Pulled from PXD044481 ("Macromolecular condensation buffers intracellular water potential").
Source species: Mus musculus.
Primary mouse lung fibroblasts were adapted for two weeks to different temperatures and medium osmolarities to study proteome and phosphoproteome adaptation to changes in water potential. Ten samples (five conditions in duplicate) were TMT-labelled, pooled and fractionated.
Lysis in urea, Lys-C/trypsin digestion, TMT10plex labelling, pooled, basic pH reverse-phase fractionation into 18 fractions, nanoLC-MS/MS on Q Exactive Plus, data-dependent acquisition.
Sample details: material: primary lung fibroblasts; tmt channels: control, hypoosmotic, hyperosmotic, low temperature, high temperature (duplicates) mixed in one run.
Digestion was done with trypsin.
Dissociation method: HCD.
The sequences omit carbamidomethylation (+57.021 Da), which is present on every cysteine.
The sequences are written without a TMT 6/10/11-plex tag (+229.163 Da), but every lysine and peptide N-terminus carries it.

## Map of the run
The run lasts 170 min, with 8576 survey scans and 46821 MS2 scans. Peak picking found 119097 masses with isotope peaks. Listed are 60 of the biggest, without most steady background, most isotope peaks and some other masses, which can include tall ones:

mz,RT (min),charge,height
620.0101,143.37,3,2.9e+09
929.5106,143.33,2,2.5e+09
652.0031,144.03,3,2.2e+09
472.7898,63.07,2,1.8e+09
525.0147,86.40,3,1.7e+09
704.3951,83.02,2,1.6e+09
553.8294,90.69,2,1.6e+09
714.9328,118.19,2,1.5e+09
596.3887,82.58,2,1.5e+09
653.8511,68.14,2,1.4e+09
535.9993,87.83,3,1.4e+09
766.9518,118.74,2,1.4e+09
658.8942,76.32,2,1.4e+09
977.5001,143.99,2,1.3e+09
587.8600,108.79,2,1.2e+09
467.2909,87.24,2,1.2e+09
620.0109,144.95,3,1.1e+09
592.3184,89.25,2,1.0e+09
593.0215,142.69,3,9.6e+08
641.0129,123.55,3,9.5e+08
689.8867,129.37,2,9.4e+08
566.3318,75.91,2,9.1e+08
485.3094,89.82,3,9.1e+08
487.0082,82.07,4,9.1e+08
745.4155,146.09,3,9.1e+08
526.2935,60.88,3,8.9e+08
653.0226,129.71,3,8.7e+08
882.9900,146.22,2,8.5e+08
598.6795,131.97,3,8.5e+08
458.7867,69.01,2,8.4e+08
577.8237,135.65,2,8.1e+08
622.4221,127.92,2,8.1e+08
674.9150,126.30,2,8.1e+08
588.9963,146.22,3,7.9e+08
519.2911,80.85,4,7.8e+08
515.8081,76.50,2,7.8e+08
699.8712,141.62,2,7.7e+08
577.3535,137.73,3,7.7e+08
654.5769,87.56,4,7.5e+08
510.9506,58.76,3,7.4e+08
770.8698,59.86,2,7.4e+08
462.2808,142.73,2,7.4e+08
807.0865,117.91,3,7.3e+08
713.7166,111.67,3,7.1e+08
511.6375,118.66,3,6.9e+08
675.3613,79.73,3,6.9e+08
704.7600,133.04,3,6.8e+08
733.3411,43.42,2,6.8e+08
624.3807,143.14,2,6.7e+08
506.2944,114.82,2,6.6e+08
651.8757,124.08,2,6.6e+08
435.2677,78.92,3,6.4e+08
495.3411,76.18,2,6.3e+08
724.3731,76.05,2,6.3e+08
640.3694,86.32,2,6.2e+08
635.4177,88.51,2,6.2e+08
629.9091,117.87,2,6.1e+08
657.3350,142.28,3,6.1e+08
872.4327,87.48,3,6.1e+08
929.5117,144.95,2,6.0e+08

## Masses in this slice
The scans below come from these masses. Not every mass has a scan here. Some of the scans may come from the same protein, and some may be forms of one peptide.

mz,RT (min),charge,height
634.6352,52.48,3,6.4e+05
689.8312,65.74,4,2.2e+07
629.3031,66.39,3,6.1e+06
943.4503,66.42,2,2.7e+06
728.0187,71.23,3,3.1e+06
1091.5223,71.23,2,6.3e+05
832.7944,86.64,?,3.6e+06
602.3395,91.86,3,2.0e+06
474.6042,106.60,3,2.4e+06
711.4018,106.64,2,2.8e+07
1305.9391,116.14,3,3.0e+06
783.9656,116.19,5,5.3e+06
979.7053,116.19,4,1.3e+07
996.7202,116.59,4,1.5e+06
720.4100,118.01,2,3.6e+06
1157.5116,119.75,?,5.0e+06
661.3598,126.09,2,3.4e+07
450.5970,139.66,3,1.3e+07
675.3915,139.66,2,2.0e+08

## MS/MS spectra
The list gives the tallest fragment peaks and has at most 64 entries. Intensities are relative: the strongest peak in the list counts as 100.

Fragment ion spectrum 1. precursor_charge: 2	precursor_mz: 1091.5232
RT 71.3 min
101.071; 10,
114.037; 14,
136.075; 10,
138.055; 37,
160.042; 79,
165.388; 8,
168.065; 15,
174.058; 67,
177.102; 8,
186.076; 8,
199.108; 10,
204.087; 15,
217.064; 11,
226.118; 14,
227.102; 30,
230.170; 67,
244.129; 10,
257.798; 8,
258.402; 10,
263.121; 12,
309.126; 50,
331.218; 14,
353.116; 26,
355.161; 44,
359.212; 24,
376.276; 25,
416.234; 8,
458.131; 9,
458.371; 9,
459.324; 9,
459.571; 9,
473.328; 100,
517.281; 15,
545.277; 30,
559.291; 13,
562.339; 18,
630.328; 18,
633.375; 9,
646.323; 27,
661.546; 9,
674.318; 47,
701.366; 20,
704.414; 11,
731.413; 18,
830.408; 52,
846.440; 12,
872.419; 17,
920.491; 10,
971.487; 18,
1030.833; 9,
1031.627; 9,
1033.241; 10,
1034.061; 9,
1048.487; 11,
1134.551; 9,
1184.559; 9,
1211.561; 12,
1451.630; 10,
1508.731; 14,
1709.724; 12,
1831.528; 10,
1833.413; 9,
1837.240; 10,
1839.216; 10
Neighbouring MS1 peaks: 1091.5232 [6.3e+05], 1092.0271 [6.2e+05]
Interpreted peaks:
* 376.28 = y1 +K
* 473.33 = y2 +P
* 731.41 = y4 +EE
* 846.44 = y5 +D
* 1211.56 = y8 +YSD
* 1508.73 = y11 +PTV
* 359.21 = b1 +E
* 416.23 = b2 +G
* 545.28 = b3 +E
* 674.32 = b4 +E
* 872.42 = b6 +PT
* 971.49 = b7 +V
* 1134.55 = b8 +Y
* 1451.63 = b11 +SDD
* 1709.72 = b13 +EE
* 331.22 = a1
* 517.28 = a3
* 646.32 = a4
* 136.08 = imm Y
* 230.17 = cleaved tag
Match: EGEEPTVYSDDEEPK 0.99
Protein: Membrane-associated progesterone receptor component 1 (Pgrmc1, O55022)

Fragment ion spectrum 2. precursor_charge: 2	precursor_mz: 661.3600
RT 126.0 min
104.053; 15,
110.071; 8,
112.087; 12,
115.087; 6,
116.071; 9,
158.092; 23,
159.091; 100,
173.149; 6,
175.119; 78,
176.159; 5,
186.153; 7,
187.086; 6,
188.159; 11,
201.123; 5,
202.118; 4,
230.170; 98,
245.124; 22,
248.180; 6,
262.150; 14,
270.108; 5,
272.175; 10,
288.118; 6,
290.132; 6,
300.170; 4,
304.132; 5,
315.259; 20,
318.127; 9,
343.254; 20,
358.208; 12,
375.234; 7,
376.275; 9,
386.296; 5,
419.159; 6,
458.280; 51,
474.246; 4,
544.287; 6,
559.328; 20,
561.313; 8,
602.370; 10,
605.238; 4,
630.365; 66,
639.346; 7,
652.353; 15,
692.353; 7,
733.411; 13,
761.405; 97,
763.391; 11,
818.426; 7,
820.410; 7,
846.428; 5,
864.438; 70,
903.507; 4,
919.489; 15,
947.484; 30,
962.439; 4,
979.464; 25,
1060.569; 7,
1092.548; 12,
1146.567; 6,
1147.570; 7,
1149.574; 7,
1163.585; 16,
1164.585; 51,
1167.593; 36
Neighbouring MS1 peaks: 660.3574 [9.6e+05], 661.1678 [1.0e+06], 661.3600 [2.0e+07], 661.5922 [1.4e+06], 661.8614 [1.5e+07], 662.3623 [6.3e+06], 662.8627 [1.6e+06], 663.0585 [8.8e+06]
Interpreted peaks:
* 175.12 = y1 +R
* 262.15 = y2 +S
* 375.23 = y3 +L
* 561.31 = y4 +W
* 692.35 = y5 +M
* 763.39 = y6 +A
* 864.44 = y7 +T
* 979.46 = y8 +D
* 343.25 = b1 +L
* 458.28 = b2 +D
* 559.33 = b3 +T
* 630.37 = b4 +A
* 761.41 = b5 +M
* 947.48 = b6 +W
* 1060.57 = b7 +L
* 158.09 = y1-NH3
* 245.12 = y2-NH3
* 358.21 = y3-NH3
* 544.29 = y4-NH3
* 846.43 = y7-H2O
* 962.44 = y8-NH3
* 315.26 = a1
* 602.37 = a4
* 733.41 = a5
* 919.49 = a6
* 652.35 = parent-H2O++
* 201.12 = int. LS
* 270.11 = int. DTA-H2O
* 272.18 = int. WL-CO
* 288.12 = int. DTA
* 290.13 = int. MW-CO
* 300.17 = int. WL
* 304.13 = int. TAM
* 318.13 = int. MW
* 419.16 = int. DTAM
* 104.05 = imm M
* 112.09 = imm R-NH3
* 159.09 = imm W
* 230.17 = cleaved tag
Match: LDTAMWLSR 0.99
Protein: Transmembrane protein 33 (Tmem33, Q9CR67)

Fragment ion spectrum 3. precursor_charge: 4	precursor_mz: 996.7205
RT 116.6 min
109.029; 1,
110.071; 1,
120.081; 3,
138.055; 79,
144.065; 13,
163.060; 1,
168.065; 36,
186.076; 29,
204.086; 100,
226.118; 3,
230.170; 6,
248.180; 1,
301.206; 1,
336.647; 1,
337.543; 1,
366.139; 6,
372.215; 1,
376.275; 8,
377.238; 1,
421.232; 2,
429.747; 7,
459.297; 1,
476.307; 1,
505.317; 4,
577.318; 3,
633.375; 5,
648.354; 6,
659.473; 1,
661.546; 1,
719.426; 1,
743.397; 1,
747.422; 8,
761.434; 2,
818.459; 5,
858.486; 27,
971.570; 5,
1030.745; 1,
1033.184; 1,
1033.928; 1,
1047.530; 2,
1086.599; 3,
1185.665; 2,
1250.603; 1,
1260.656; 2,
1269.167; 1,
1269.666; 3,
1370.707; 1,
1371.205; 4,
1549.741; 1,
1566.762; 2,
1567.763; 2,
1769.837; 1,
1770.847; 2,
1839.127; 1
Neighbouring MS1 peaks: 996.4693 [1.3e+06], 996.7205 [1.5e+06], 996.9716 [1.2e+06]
Interpreted peaks:
* 376.28 = y1 +K
* 505.32 = y2 +E
* 633.38 = y3 +Q
* 761.43 = y4 +Q
* 858.49 = y5 +P
* 429.75 = y5++
* 971.57 = y6 +I
* 1086.60 = y7 +D
* 1185.67 = y8 +V
* 301.21 = b1 +A
* 577.32 = b3 +EF
* 648.35 = b4 +A
* 747.42 = b5 +V
* 818.46 = b6 +A
* 1047.53 = b8 +ND
* 1566.76 = b13
* 372.22 = y4-H2O++
* 421.23 = y5-NH3++
* 1549.74 = b13-NH3
* 719.43 = a5
* 138.06 = oxonium HexNAc fragment
* 144.07 = oxonium HexNAc fragment
* 168.07 = oxonium HexNAc-2H2O
* 186.08 = oxonium HexNAc-H2O
* 204.09 = oxonium HexNAc
* 366.14 = oxonium HexHexNAc
* 1269.17 = Y0++
* 1370.71 = Y1++
* 226.12 = int. PQ
* 120.08 = imm F
* 230.17 = cleaved tag
* 1269.67 = Y0++ isotope
* 1371.21 = Y1++ isotope
* 1567.76 = b13 isotope
Match: AEFAVANDTGFVDIPQQEK carrying about 1445 Da of N-glycan of unsettled composition, taking the precursor as the M+2 isotope peak 0.90
Protein: Procathepsin L (Ctsl, P06797)

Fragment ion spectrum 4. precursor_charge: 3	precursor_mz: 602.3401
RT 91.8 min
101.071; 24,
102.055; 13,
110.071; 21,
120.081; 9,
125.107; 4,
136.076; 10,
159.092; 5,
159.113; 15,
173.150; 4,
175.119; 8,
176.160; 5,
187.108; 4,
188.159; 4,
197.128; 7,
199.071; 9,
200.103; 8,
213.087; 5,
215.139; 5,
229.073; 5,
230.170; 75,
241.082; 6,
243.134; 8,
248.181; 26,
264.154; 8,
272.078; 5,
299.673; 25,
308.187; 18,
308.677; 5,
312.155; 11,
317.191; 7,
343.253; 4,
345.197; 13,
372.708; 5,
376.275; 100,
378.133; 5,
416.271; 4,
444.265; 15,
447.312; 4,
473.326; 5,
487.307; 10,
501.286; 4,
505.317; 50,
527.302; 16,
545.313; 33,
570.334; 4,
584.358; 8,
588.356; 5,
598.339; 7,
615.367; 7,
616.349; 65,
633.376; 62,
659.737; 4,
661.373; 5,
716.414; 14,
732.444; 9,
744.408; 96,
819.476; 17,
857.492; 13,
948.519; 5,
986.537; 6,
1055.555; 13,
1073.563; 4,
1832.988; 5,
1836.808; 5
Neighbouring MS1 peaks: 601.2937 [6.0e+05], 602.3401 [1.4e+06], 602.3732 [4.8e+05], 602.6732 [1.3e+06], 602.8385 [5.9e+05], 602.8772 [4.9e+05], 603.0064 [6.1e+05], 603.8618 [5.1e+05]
Interpreted peaks:
* 376.28 = y1 +K
* 505.32 = y2 +E
* 633.38 = y3 +Q
* 317.19 = y3++
* 732.44 = y4 +V
* 819.48 = y5 +S
* 948.52 = y6 +E
* 345.20 = b1 +D
* 444.27 = b2 +V
* 545.31 = b3 +T
* 616.35 = b4 +A
* 744.41 = b5 +Q
* 857.49 = b6 +L
* 986.54 = b7 +E
* 1073.56 = b8 +S
* 487.31 = y2-H2O
* 615.37 = y3-H2O
* 308.19 = y3-H2O++
* 308.68 = y3-NH3++
* 527.30 = b3-H2O
* 598.34 = b4-H2O
* 1055.56 = b8-H2O
* 416.27 = a2
* 588.36 = a4
* 716.41 = a5
* 159.11 = int. SV-CO
* 187.11 = int. SV
* 200.10 = int. AQ
* 215.14 = int. LE-CO
* 243.13 = int. LE
* 101.07 = imm Q
* 102.06 = imm E
* 230.17 = cleaved tag
Match: DVTAQLESVQEK 0.99
Protein: Hyaluronan mediated motility receptor (Hmmr, Q00547)

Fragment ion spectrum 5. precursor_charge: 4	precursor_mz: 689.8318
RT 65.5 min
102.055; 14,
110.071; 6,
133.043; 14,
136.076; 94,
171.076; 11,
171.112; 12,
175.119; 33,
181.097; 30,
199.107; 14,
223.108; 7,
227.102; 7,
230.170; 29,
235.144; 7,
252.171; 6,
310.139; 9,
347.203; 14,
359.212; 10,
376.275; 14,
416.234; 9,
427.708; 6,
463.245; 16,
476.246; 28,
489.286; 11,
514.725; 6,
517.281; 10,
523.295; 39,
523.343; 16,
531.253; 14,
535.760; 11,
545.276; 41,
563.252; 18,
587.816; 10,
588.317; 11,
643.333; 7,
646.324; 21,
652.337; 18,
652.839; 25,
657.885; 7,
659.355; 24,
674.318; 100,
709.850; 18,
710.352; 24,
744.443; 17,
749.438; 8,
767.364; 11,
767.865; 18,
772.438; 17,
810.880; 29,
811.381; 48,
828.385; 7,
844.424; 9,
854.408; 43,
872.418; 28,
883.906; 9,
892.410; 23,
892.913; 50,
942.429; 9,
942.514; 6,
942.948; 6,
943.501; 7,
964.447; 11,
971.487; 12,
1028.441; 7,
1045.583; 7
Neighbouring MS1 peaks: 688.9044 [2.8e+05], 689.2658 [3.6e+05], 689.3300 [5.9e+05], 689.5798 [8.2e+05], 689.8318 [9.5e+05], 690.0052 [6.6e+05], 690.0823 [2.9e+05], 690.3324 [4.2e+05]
Interpreted peaks:
* 175.12 = y1 +R
* 347.20 = y3 +TA
* 476.25 = y4 +E
* 1045.58 = y7 +PKD
* 523.30 = y7++
* 587.82 = y8++ +E
* 652.34 = y9++ +E
* 709.85 = y10++ +D
* 767.36 = y11++ +D
* 810.88 = y12++ +S
* 892.41 = y13++ +Y
* 359.21 = b1 +E
* 416.23 = b2 +G
* 545.28 = b3 +E
* 674.32 = b4 +E
* 872.42 = b6 +PT
* 971.49 = b7 +V
* 643.33 = y9-H2O++
* 883.91 = y13-NH3++
* 854.41 = b6-H2O
* 517.28 = a3
* 646.32 = a4
* 844.42 = a6
* 171.11 = int. PT-CO
* 181.10 = int. PT-H2O
* 199.11 = int. PT
* 227.10 = int. EP
* 102.06 = imm E
* 136.08 = imm Y
* 230.17 = cleaved tag
* 588.32 = y8++ isotope
* 652.84 = y9++ isotope
* 710.35 = y10++ isotope
* 767.87 = y11++ isotope
* 811.38 = y12++ isotope
* 892.91 = y13++ isotope
Match: EGEEPTVYSDDEEPKDETAR via the M+2 peak 0.99
Protein: Membrane-associated progesterone receptor component 1 (Pgrmc1, O55022)

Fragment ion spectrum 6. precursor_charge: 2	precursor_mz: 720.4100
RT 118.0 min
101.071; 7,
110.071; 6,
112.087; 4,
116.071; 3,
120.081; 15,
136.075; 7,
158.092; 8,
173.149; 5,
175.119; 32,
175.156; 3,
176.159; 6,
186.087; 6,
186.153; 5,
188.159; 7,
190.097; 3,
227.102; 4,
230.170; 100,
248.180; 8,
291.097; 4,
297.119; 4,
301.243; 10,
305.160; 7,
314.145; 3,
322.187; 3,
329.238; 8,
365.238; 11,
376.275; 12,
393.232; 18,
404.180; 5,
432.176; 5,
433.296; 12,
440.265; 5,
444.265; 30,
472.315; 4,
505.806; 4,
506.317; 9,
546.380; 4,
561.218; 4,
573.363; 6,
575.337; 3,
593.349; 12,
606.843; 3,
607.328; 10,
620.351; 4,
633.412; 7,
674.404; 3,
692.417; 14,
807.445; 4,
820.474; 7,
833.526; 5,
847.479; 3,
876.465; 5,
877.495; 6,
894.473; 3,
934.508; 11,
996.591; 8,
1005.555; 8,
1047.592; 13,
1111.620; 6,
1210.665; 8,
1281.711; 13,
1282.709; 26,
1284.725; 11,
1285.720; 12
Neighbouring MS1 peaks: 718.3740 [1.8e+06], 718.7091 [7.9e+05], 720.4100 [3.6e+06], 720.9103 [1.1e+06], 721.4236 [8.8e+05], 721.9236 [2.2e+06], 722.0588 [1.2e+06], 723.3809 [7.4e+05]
Interpreted peaks:
* 175.12 = y1 +R
* 322.19 = y2 +F
* 620.35 = y5 +GQL
* 847.48 = y7 +VQ
* 934.51 = y8 +S
* 1047.59 = y9 +L
* 393.23 = b1 +Y
* 506.32 = b2 +L
* 593.35 = b3 +S
* 692.42 = b4 +V
* 820.47 = b5 +Q
* 877.50 = b6 +G
* 1005.56 = b7 +Q
* 158.09 = y1-NH3
* 305.16 = y2-NH3
* 575.34 = b3-H2O
* 674.40 = b4-H2O
* 365.24 = a1
* 314.15 = int. QGQ
* 101.07 = imm Q
* 112.09 = imm R-NH3
* 120.08 = imm F
* 136.08 = imm Y
* 230.17 = cleaved tag
Match: YLSVQGQLFR 0.99
Protein: Mitochondrial carrier homolog 1 (Mtch1, Q791T5)
Likely also present: VDYLSSLGK (2+, m/z 720.43): y1 376.28, y2 433.30, b2 444.27, y3 546.38, b3 607.33, y4 633.41, b5 807.45, y6 833.53, b6 894.47, y7 996.59, y8 1111.62

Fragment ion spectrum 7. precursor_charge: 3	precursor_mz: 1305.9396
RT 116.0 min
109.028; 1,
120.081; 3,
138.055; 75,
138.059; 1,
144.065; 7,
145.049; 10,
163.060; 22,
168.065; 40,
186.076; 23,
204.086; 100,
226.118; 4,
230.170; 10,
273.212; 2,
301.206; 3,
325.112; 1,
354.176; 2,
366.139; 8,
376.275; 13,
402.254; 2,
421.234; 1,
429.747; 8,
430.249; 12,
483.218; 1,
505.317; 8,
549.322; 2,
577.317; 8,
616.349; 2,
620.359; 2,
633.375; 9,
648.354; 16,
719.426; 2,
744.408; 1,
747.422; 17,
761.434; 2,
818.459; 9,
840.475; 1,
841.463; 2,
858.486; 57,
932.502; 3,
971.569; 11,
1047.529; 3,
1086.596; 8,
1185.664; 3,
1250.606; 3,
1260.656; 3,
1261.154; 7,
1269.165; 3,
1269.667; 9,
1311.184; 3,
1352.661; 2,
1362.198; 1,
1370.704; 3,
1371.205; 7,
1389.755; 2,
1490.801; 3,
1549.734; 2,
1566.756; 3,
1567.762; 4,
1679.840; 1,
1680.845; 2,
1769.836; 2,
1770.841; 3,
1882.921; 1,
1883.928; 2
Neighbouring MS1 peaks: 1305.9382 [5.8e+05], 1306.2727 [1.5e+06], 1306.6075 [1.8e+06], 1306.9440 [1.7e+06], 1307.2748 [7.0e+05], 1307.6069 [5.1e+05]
Interpreted peaks:
* 376.28 = y1 +K
* 505.32 = y2 +E
* 633.38 = y3 +Q
* 761.43 = y4 +Q
* 858.49 = y5 +P
* 429.75 = y5++
* 971.57 = y6 +I
* 1086.60 = y7 +D
* 1185.66 = y8 +V
* 1389.76 = y10 +GF
* 1490.80 = y11 +T
* 301.21 = b1 +A
* 430.25 = b2 +E
* 577.32 = b3 +F
* 648.35 = b4 +A
* 747.42 = b5 +V
* 818.46 = b6 +A
* 932.50 = b7 +N
* 1047.53 = b8 +D
* 1352.66 = b11 +TGF
* 1566.76 = b13 +VD
* 1679.84 = b14 +I
* 616.35 = y3-NH3
* 744.41 = y4-NH3
* 840.48 = y5-H2O
* 841.46 = y5-NH3
* 421.23 = y5-NH3++
* 1549.73 = b13-NH3
* 273.21 = a1
* 402.25 = a2
* 549.32 = a3
* 620.36 = a4
* 719.43 = a5
* 138.06 = oxonium HexNAc fragment
* 144.07 = oxonium HexNAc fragment
* 168.07 = oxonium HexNAc-2H2O
* 186.08 = oxonium HexNAc-H2O
* 204.09 = oxonium HexNAc
* 366.14 = oxonium HexHexNAc
* 1269.17 = Y0++
* 1370.70 = Y1++
* 226.12 = int. PQ
* 354.18 = int. PQQ
* 483.22 = int. PQQE
* 120.08 = imm F
* 230.17 = cleaved tag
* 1371.21 = Y1++ isotope
* 1567.76 = b13 isotope
* 1680.85 = b14 isotope
Match: AEFAVAN[+1378.4757]DTGFVDIPQQEK 0.90
Protein: Procathepsin L (Ctsl, P06797)

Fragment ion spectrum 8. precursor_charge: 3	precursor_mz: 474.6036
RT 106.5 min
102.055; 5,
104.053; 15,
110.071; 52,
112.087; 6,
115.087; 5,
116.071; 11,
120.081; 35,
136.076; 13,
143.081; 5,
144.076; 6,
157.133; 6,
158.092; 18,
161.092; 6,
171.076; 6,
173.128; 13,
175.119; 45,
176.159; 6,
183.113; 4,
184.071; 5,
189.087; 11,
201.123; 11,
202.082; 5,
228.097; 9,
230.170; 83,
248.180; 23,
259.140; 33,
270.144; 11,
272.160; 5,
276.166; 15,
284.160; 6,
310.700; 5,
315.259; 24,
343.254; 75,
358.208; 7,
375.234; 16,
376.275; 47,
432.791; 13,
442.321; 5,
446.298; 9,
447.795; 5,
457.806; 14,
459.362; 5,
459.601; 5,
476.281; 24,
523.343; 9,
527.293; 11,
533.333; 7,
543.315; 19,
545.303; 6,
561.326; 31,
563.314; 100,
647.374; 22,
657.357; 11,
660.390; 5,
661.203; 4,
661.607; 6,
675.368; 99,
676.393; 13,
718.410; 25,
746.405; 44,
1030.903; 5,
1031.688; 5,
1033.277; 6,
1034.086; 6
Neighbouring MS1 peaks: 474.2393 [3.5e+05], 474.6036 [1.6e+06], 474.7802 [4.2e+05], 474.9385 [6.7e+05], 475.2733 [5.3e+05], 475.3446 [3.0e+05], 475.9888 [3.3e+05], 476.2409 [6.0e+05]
Interpreted peaks:
* 175.12 = y1 +R
* 276.17 = y2 +T
* 375.23 = y3 +V
* 476.28 = y4 +T
* 563.31 = y5 +S
* 676.39 = y6 +L
* 343.25 = b1 +L
* 561.33 = b3 +MS
* 675.37 = b4 +N
* 746.41 = b5 +A
* 158.09 = y1-NH3
* 259.14 = y2-NH3
* 358.21 = y3-NH3
* 545.30 = y5-H2O
* 543.32 = b3-H2O
* 657.36 = b4-H2O
* 315.26 = a1
* 446.30 = a2
* 533.33 = a3
* 647.37 = a4
* 718.41 = a5
* 161.09 = int. ST-CO
* 171.08 = int. ST-H2O
* 173.13 = int. LS-CO
* 183.11 = int. LS-H2O
* 184.07 = int. SN-H2O
* 189.09 = int. ST
* 201.12 = int. LS
* 202.08 = int. SN
* 272.16 = int. ALS
* 104.05 = imm M
* 112.09 = imm R-NH3
* 230.17 = cleaved tag
Match: LMSNALSTVTR 0.99
Protein: Mitochondrial carrier homolog 1 (Mtch1, Q791T5)

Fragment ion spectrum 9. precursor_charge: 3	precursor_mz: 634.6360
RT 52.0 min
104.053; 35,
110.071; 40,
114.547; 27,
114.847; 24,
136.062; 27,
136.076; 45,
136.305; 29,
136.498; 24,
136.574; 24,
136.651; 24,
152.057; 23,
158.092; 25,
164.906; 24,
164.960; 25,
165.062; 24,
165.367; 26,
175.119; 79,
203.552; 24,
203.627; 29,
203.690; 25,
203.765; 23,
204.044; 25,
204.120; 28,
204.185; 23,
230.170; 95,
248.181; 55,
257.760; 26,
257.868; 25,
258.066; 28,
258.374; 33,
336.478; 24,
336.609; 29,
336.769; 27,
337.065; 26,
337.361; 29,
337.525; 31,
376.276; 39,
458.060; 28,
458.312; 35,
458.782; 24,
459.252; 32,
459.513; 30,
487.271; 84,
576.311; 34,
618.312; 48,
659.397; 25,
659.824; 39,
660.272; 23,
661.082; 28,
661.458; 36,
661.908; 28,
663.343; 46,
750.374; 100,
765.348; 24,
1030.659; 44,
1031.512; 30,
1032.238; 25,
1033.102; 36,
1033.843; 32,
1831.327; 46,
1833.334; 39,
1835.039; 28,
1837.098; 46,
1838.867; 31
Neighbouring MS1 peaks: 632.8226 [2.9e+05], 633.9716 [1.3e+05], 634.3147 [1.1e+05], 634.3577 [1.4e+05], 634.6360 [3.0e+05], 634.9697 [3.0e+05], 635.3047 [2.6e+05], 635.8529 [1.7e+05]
Interpreted peaks:
* 175.12 = y1 +R
* 576.31 = y6
* 663.34 = y7 +S
* 750.37 = y8 +S
* 487.27 = b2 +EQ
* 618.31 = b3 +M
* 765.35 = b4 +M[+15.9949]
* 158.09 = y1-NH3
* 104.05 = imm M
* 230.17 = cleaved tag
Match: EQMM[+15.9949]NSSVSSGSGSLR 0.90
Protein: Disks large homolog 1 (Dlg1, Q811D0)

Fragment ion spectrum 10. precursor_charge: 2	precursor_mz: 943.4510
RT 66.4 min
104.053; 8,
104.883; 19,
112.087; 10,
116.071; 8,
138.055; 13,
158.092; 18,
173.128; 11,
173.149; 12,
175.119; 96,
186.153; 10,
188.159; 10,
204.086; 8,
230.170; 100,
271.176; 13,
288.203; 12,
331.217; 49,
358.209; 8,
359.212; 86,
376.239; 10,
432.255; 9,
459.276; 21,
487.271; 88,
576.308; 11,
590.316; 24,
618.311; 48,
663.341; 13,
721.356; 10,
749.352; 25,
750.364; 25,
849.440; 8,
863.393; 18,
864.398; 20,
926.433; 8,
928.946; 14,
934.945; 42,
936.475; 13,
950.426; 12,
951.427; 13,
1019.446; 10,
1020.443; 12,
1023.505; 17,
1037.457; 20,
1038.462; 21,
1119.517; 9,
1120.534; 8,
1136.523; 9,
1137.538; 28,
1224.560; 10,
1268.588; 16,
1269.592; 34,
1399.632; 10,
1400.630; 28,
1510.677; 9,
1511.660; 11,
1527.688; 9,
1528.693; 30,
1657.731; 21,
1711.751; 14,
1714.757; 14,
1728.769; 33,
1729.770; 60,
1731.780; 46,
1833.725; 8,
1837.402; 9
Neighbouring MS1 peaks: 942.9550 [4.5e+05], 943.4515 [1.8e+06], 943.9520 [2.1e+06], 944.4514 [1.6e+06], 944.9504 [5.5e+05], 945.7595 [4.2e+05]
Relative to scan 9, the neutral mass is about 16.00 Da lighter. Recurring here: scan 9's b2, b3, y1, y6 and y7. Moved by the same mass: scan 9's b4 to 749.35.
Interpreted peaks:
* 175.12 = y1 +R
* 288.20 = y2 +L
* 432.26 = y4 +GS
* 576.31 = y6 +GS
* 663.34 = y7 +S
* 849.44 = y9 +VS
* 936.48 = y10 +S
* 1023.51 = y11 +S
* 1137.54 = y12 +N
* 1268.59 = y13 +M
* 1399.63 = y14 +M
* 1527.69 = y15 +Q
* 359.21 = b1 +E
* 487.27 = b2 +Q
* 618.31 = b3 +M
* 749.35 = b4 +M
* 863.39 = b5 +N
* 950.43 = b6 +S
* 1037.46 = b7 +S
* 1136.52 = b8 +V
* 1511.66 = b13
* 158.09 = y1-NH3
* 271.18 = y2-NH3
* 358.21 = y3-NH3
* 1019.45 = b7-H2O
* 331.22 = a1
* 459.28 = a2
* 590.32 = a3
* 721.36 = a4
* 934.95 = parent-NH3++
* 104.05 = imm M
* 112.09 = imm R-NH3
* 230.17 = cleaved tag
* 951.43 = b6 isotope
* 1020.44 = b7-H2O isotope
* 1038.46 = b7 isotope
Match: EQMMNSSVSSGSGSLR 0.99
Protein: Disks large homolog 1 (Dlg1, Q811D0)

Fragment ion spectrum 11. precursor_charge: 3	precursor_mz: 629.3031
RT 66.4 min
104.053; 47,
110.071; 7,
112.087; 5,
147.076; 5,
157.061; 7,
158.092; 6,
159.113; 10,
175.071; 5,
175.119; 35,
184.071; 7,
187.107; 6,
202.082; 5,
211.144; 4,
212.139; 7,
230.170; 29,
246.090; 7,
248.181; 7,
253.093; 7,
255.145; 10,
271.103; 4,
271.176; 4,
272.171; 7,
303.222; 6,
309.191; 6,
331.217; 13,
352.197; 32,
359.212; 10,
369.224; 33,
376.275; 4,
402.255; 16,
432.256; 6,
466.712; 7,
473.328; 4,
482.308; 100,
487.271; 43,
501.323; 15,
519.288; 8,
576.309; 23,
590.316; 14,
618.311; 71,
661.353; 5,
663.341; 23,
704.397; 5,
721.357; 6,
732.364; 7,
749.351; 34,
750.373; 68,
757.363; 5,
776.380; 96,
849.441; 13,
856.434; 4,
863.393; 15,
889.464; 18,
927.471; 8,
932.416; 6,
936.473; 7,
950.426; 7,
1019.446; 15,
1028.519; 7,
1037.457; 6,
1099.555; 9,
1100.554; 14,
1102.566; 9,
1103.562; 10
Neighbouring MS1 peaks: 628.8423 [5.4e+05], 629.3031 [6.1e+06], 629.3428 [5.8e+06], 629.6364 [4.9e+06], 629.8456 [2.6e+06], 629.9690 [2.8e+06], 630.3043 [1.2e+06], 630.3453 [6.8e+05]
The same neutral mass as scan 10, at another charge and at about the same time. The peaks in common include that scan's b6, b7, y1, y4, y6, y7, y9 and y10.
Interpreted peaks:
* 175.12 = y1 +R
* 432.26 = y4 +GSL
* 519.29 = y5 +S
* 576.31 = y6 +G
* 663.34 = y7 +S
* 750.37 = y8 +S
* 849.44 = y9 +V
* 936.47 = y10 +S
* 359.21 = b1 +E
* 487.27 = b2 +Q
* 618.31 = b3 +M
* 749.35 = b4 +M
* 863.39 = b5 +N
* 950.43 = b6 +S
* 1037.46 = b7 +S
* 158.09 = y1-NH3
* 271.18 = y2-NH3
* 732.36 = y8-H2O
* 932.42 = b6-H2O
* 1019.45 = b7-H2O
* 331.22 = a1
* 590.32 = a3
* 721.36 = a4
* 147.08 = int. SS-CO
* 157.06 = int. SS-H2O
* 159.11 = int. SV-CO
* 175.07 = int. SS
* 184.07 = int. NS-H2O
* 187.11 = int. SV
* 202.08 = int. NS
* 246.09 = int. MN
* 104.05 = imm M
* 112.09 = imm R-NH3
* 230.17 = cleaved tag
Match: EQMMNSSVSSGSGSLR 0.99
Protein: Disks large homolog 1 (Dlg1, Q811D0)
Likely also present: TAVCDIPPR (2+, m/z 629.34): y2 272.17, y3 369.22, b2 402.26, y4 482.31, b3 501.32, b4 661.35, y6 757.36, b5 776.38, y7 856.43, b6 889.46, y8 927.47

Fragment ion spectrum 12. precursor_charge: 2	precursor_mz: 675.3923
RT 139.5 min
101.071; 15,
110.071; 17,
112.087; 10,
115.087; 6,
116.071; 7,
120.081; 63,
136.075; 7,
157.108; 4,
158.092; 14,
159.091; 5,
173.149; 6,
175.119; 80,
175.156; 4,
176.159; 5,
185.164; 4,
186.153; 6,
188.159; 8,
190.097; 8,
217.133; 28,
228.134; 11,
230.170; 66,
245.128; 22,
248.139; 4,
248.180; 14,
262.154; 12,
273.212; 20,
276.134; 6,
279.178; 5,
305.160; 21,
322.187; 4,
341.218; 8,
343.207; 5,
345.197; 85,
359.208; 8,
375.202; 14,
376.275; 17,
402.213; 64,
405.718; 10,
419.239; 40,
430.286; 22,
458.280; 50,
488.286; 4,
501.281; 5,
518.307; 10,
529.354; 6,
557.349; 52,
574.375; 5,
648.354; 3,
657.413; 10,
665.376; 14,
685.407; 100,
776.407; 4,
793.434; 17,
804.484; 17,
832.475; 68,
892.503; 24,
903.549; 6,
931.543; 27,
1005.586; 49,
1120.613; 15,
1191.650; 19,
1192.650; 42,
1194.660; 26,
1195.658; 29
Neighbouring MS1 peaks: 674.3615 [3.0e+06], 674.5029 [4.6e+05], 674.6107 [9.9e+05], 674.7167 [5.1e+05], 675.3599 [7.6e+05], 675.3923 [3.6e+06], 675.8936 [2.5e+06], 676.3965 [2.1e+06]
Interpreted peaks:
* 175.12 = y1 +R
* 322.19 = y2 +F
* 419.24 = y3 +P
* 518.31 = y4 +V
* 665.38 = y5 +F
* 793.43 = y6 +Q
* 892.50 = y7 +V
* 1005.59 = y8 +I
* 345.20 = b1 +D
* 458.28 = b2 +I
* 557.35 = b3 +V
* 685.41 = b4 +Q
* 832.48 = b5 +F
* 931.54 = b6 +V
* 157.11 = y1-H2O
* 158.09 = y1-NH3
* 305.16 = y2-NH3
* 402.21 = y3-NH3
* 501.28 = y4-NH3
* 648.35 = y5-NH3
* 776.41 = y6-NH3
* 430.29 = a2
* 529.35 = a3
* 657.41 = a4
* 804.48 = a5
* 903.55 = a6
* 217.13 = int. PF-CO
* 228.13 = int. VQ
* 245.13 = int. PF
* 248.14 = int. QF-CO
* 276.13 = int. QF
* 341.22 = int. IVQ
* 375.20 = int. VQF
* 488.29 = int. IVQF
* 101.07 = imm Q
* 112.09 = imm R-NH3
* 120.08 = imm F
* 230.17 = cleaved tag
Match: DIVQFVPFR 0.99
Protein: Copine-9 (Cpne9, Q1RLL3) (or a close relative)

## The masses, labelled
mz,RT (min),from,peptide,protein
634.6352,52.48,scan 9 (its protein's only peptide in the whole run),EQMM[+15.9949]NSSVSSGSGSLR,Dlg1 (rests on one peptide)
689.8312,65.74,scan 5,EGEEPTVYSDDEEPKDETAR via the M+2 peak,Pgrmc1
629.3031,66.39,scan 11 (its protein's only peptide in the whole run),EQMMNSSVSSGSGSLR,Dlg1 (rests on one peptide)
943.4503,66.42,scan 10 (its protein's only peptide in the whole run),EQMMNSSVSSGSGSLR,Dlg1 (rests on one peptide)
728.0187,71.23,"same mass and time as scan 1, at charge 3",EGEEPTVYSDDEEPK,Pgrmc1
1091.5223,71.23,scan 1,EGEEPTVYSDDEEPK,Pgrmc1
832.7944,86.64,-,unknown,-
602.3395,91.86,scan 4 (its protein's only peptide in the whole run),DVTAQLESVQEK,Hmmr (rests on one peptide)
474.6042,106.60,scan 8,LMSNALSTVTR,Mtch1
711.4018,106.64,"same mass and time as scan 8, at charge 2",LMSNALSTVTR,Mtch1
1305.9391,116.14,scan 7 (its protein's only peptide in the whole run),AEFAVAN[+1378.4757]DTGFVDIPQQEK,Ctsl (rests on one peptide)
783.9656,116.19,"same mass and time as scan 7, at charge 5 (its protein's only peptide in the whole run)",AEFAVAN[+1378.4757]DTGFVDIPQQEK,Ctsl (rests on one peptide)
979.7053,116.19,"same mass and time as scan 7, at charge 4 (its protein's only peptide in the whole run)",AEFAVAN[+1378.4757]DTGFVDIPQQEK,Ctsl (rests on one peptide)
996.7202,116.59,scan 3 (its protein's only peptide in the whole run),"AEFAVANDTGFVDIPQQEK plus an N-glycan near 1445 Da; its composition is open, taking the precursor as the M+2 isotope peak",Ctsl (rests on one peptide)
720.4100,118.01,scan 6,YLSVQGQLFR,Mtch1
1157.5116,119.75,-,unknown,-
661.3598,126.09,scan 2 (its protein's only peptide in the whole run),LDTAMWLSR,Tmem33 (rests on one peptide)
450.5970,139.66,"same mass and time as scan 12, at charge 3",DIVQFVPFR,Cpne9 (or a close relative)
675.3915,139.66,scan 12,DIVQFVPFR,Cpne9 (or a close relative)

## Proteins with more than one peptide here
- Scans 1 and 5: 2 peptides of Membrane-associated progesterone receptor component 1 (Pgrmc1, O55022). These scans cover residues 173-192 of its 195 residues.
- Scans 6 and 8: 2 peptides of Mitochondrial carrier homolog 1 (Mtch1, Q791T5). These scans cover residues 156-166 and 362-371 of its 389 residues.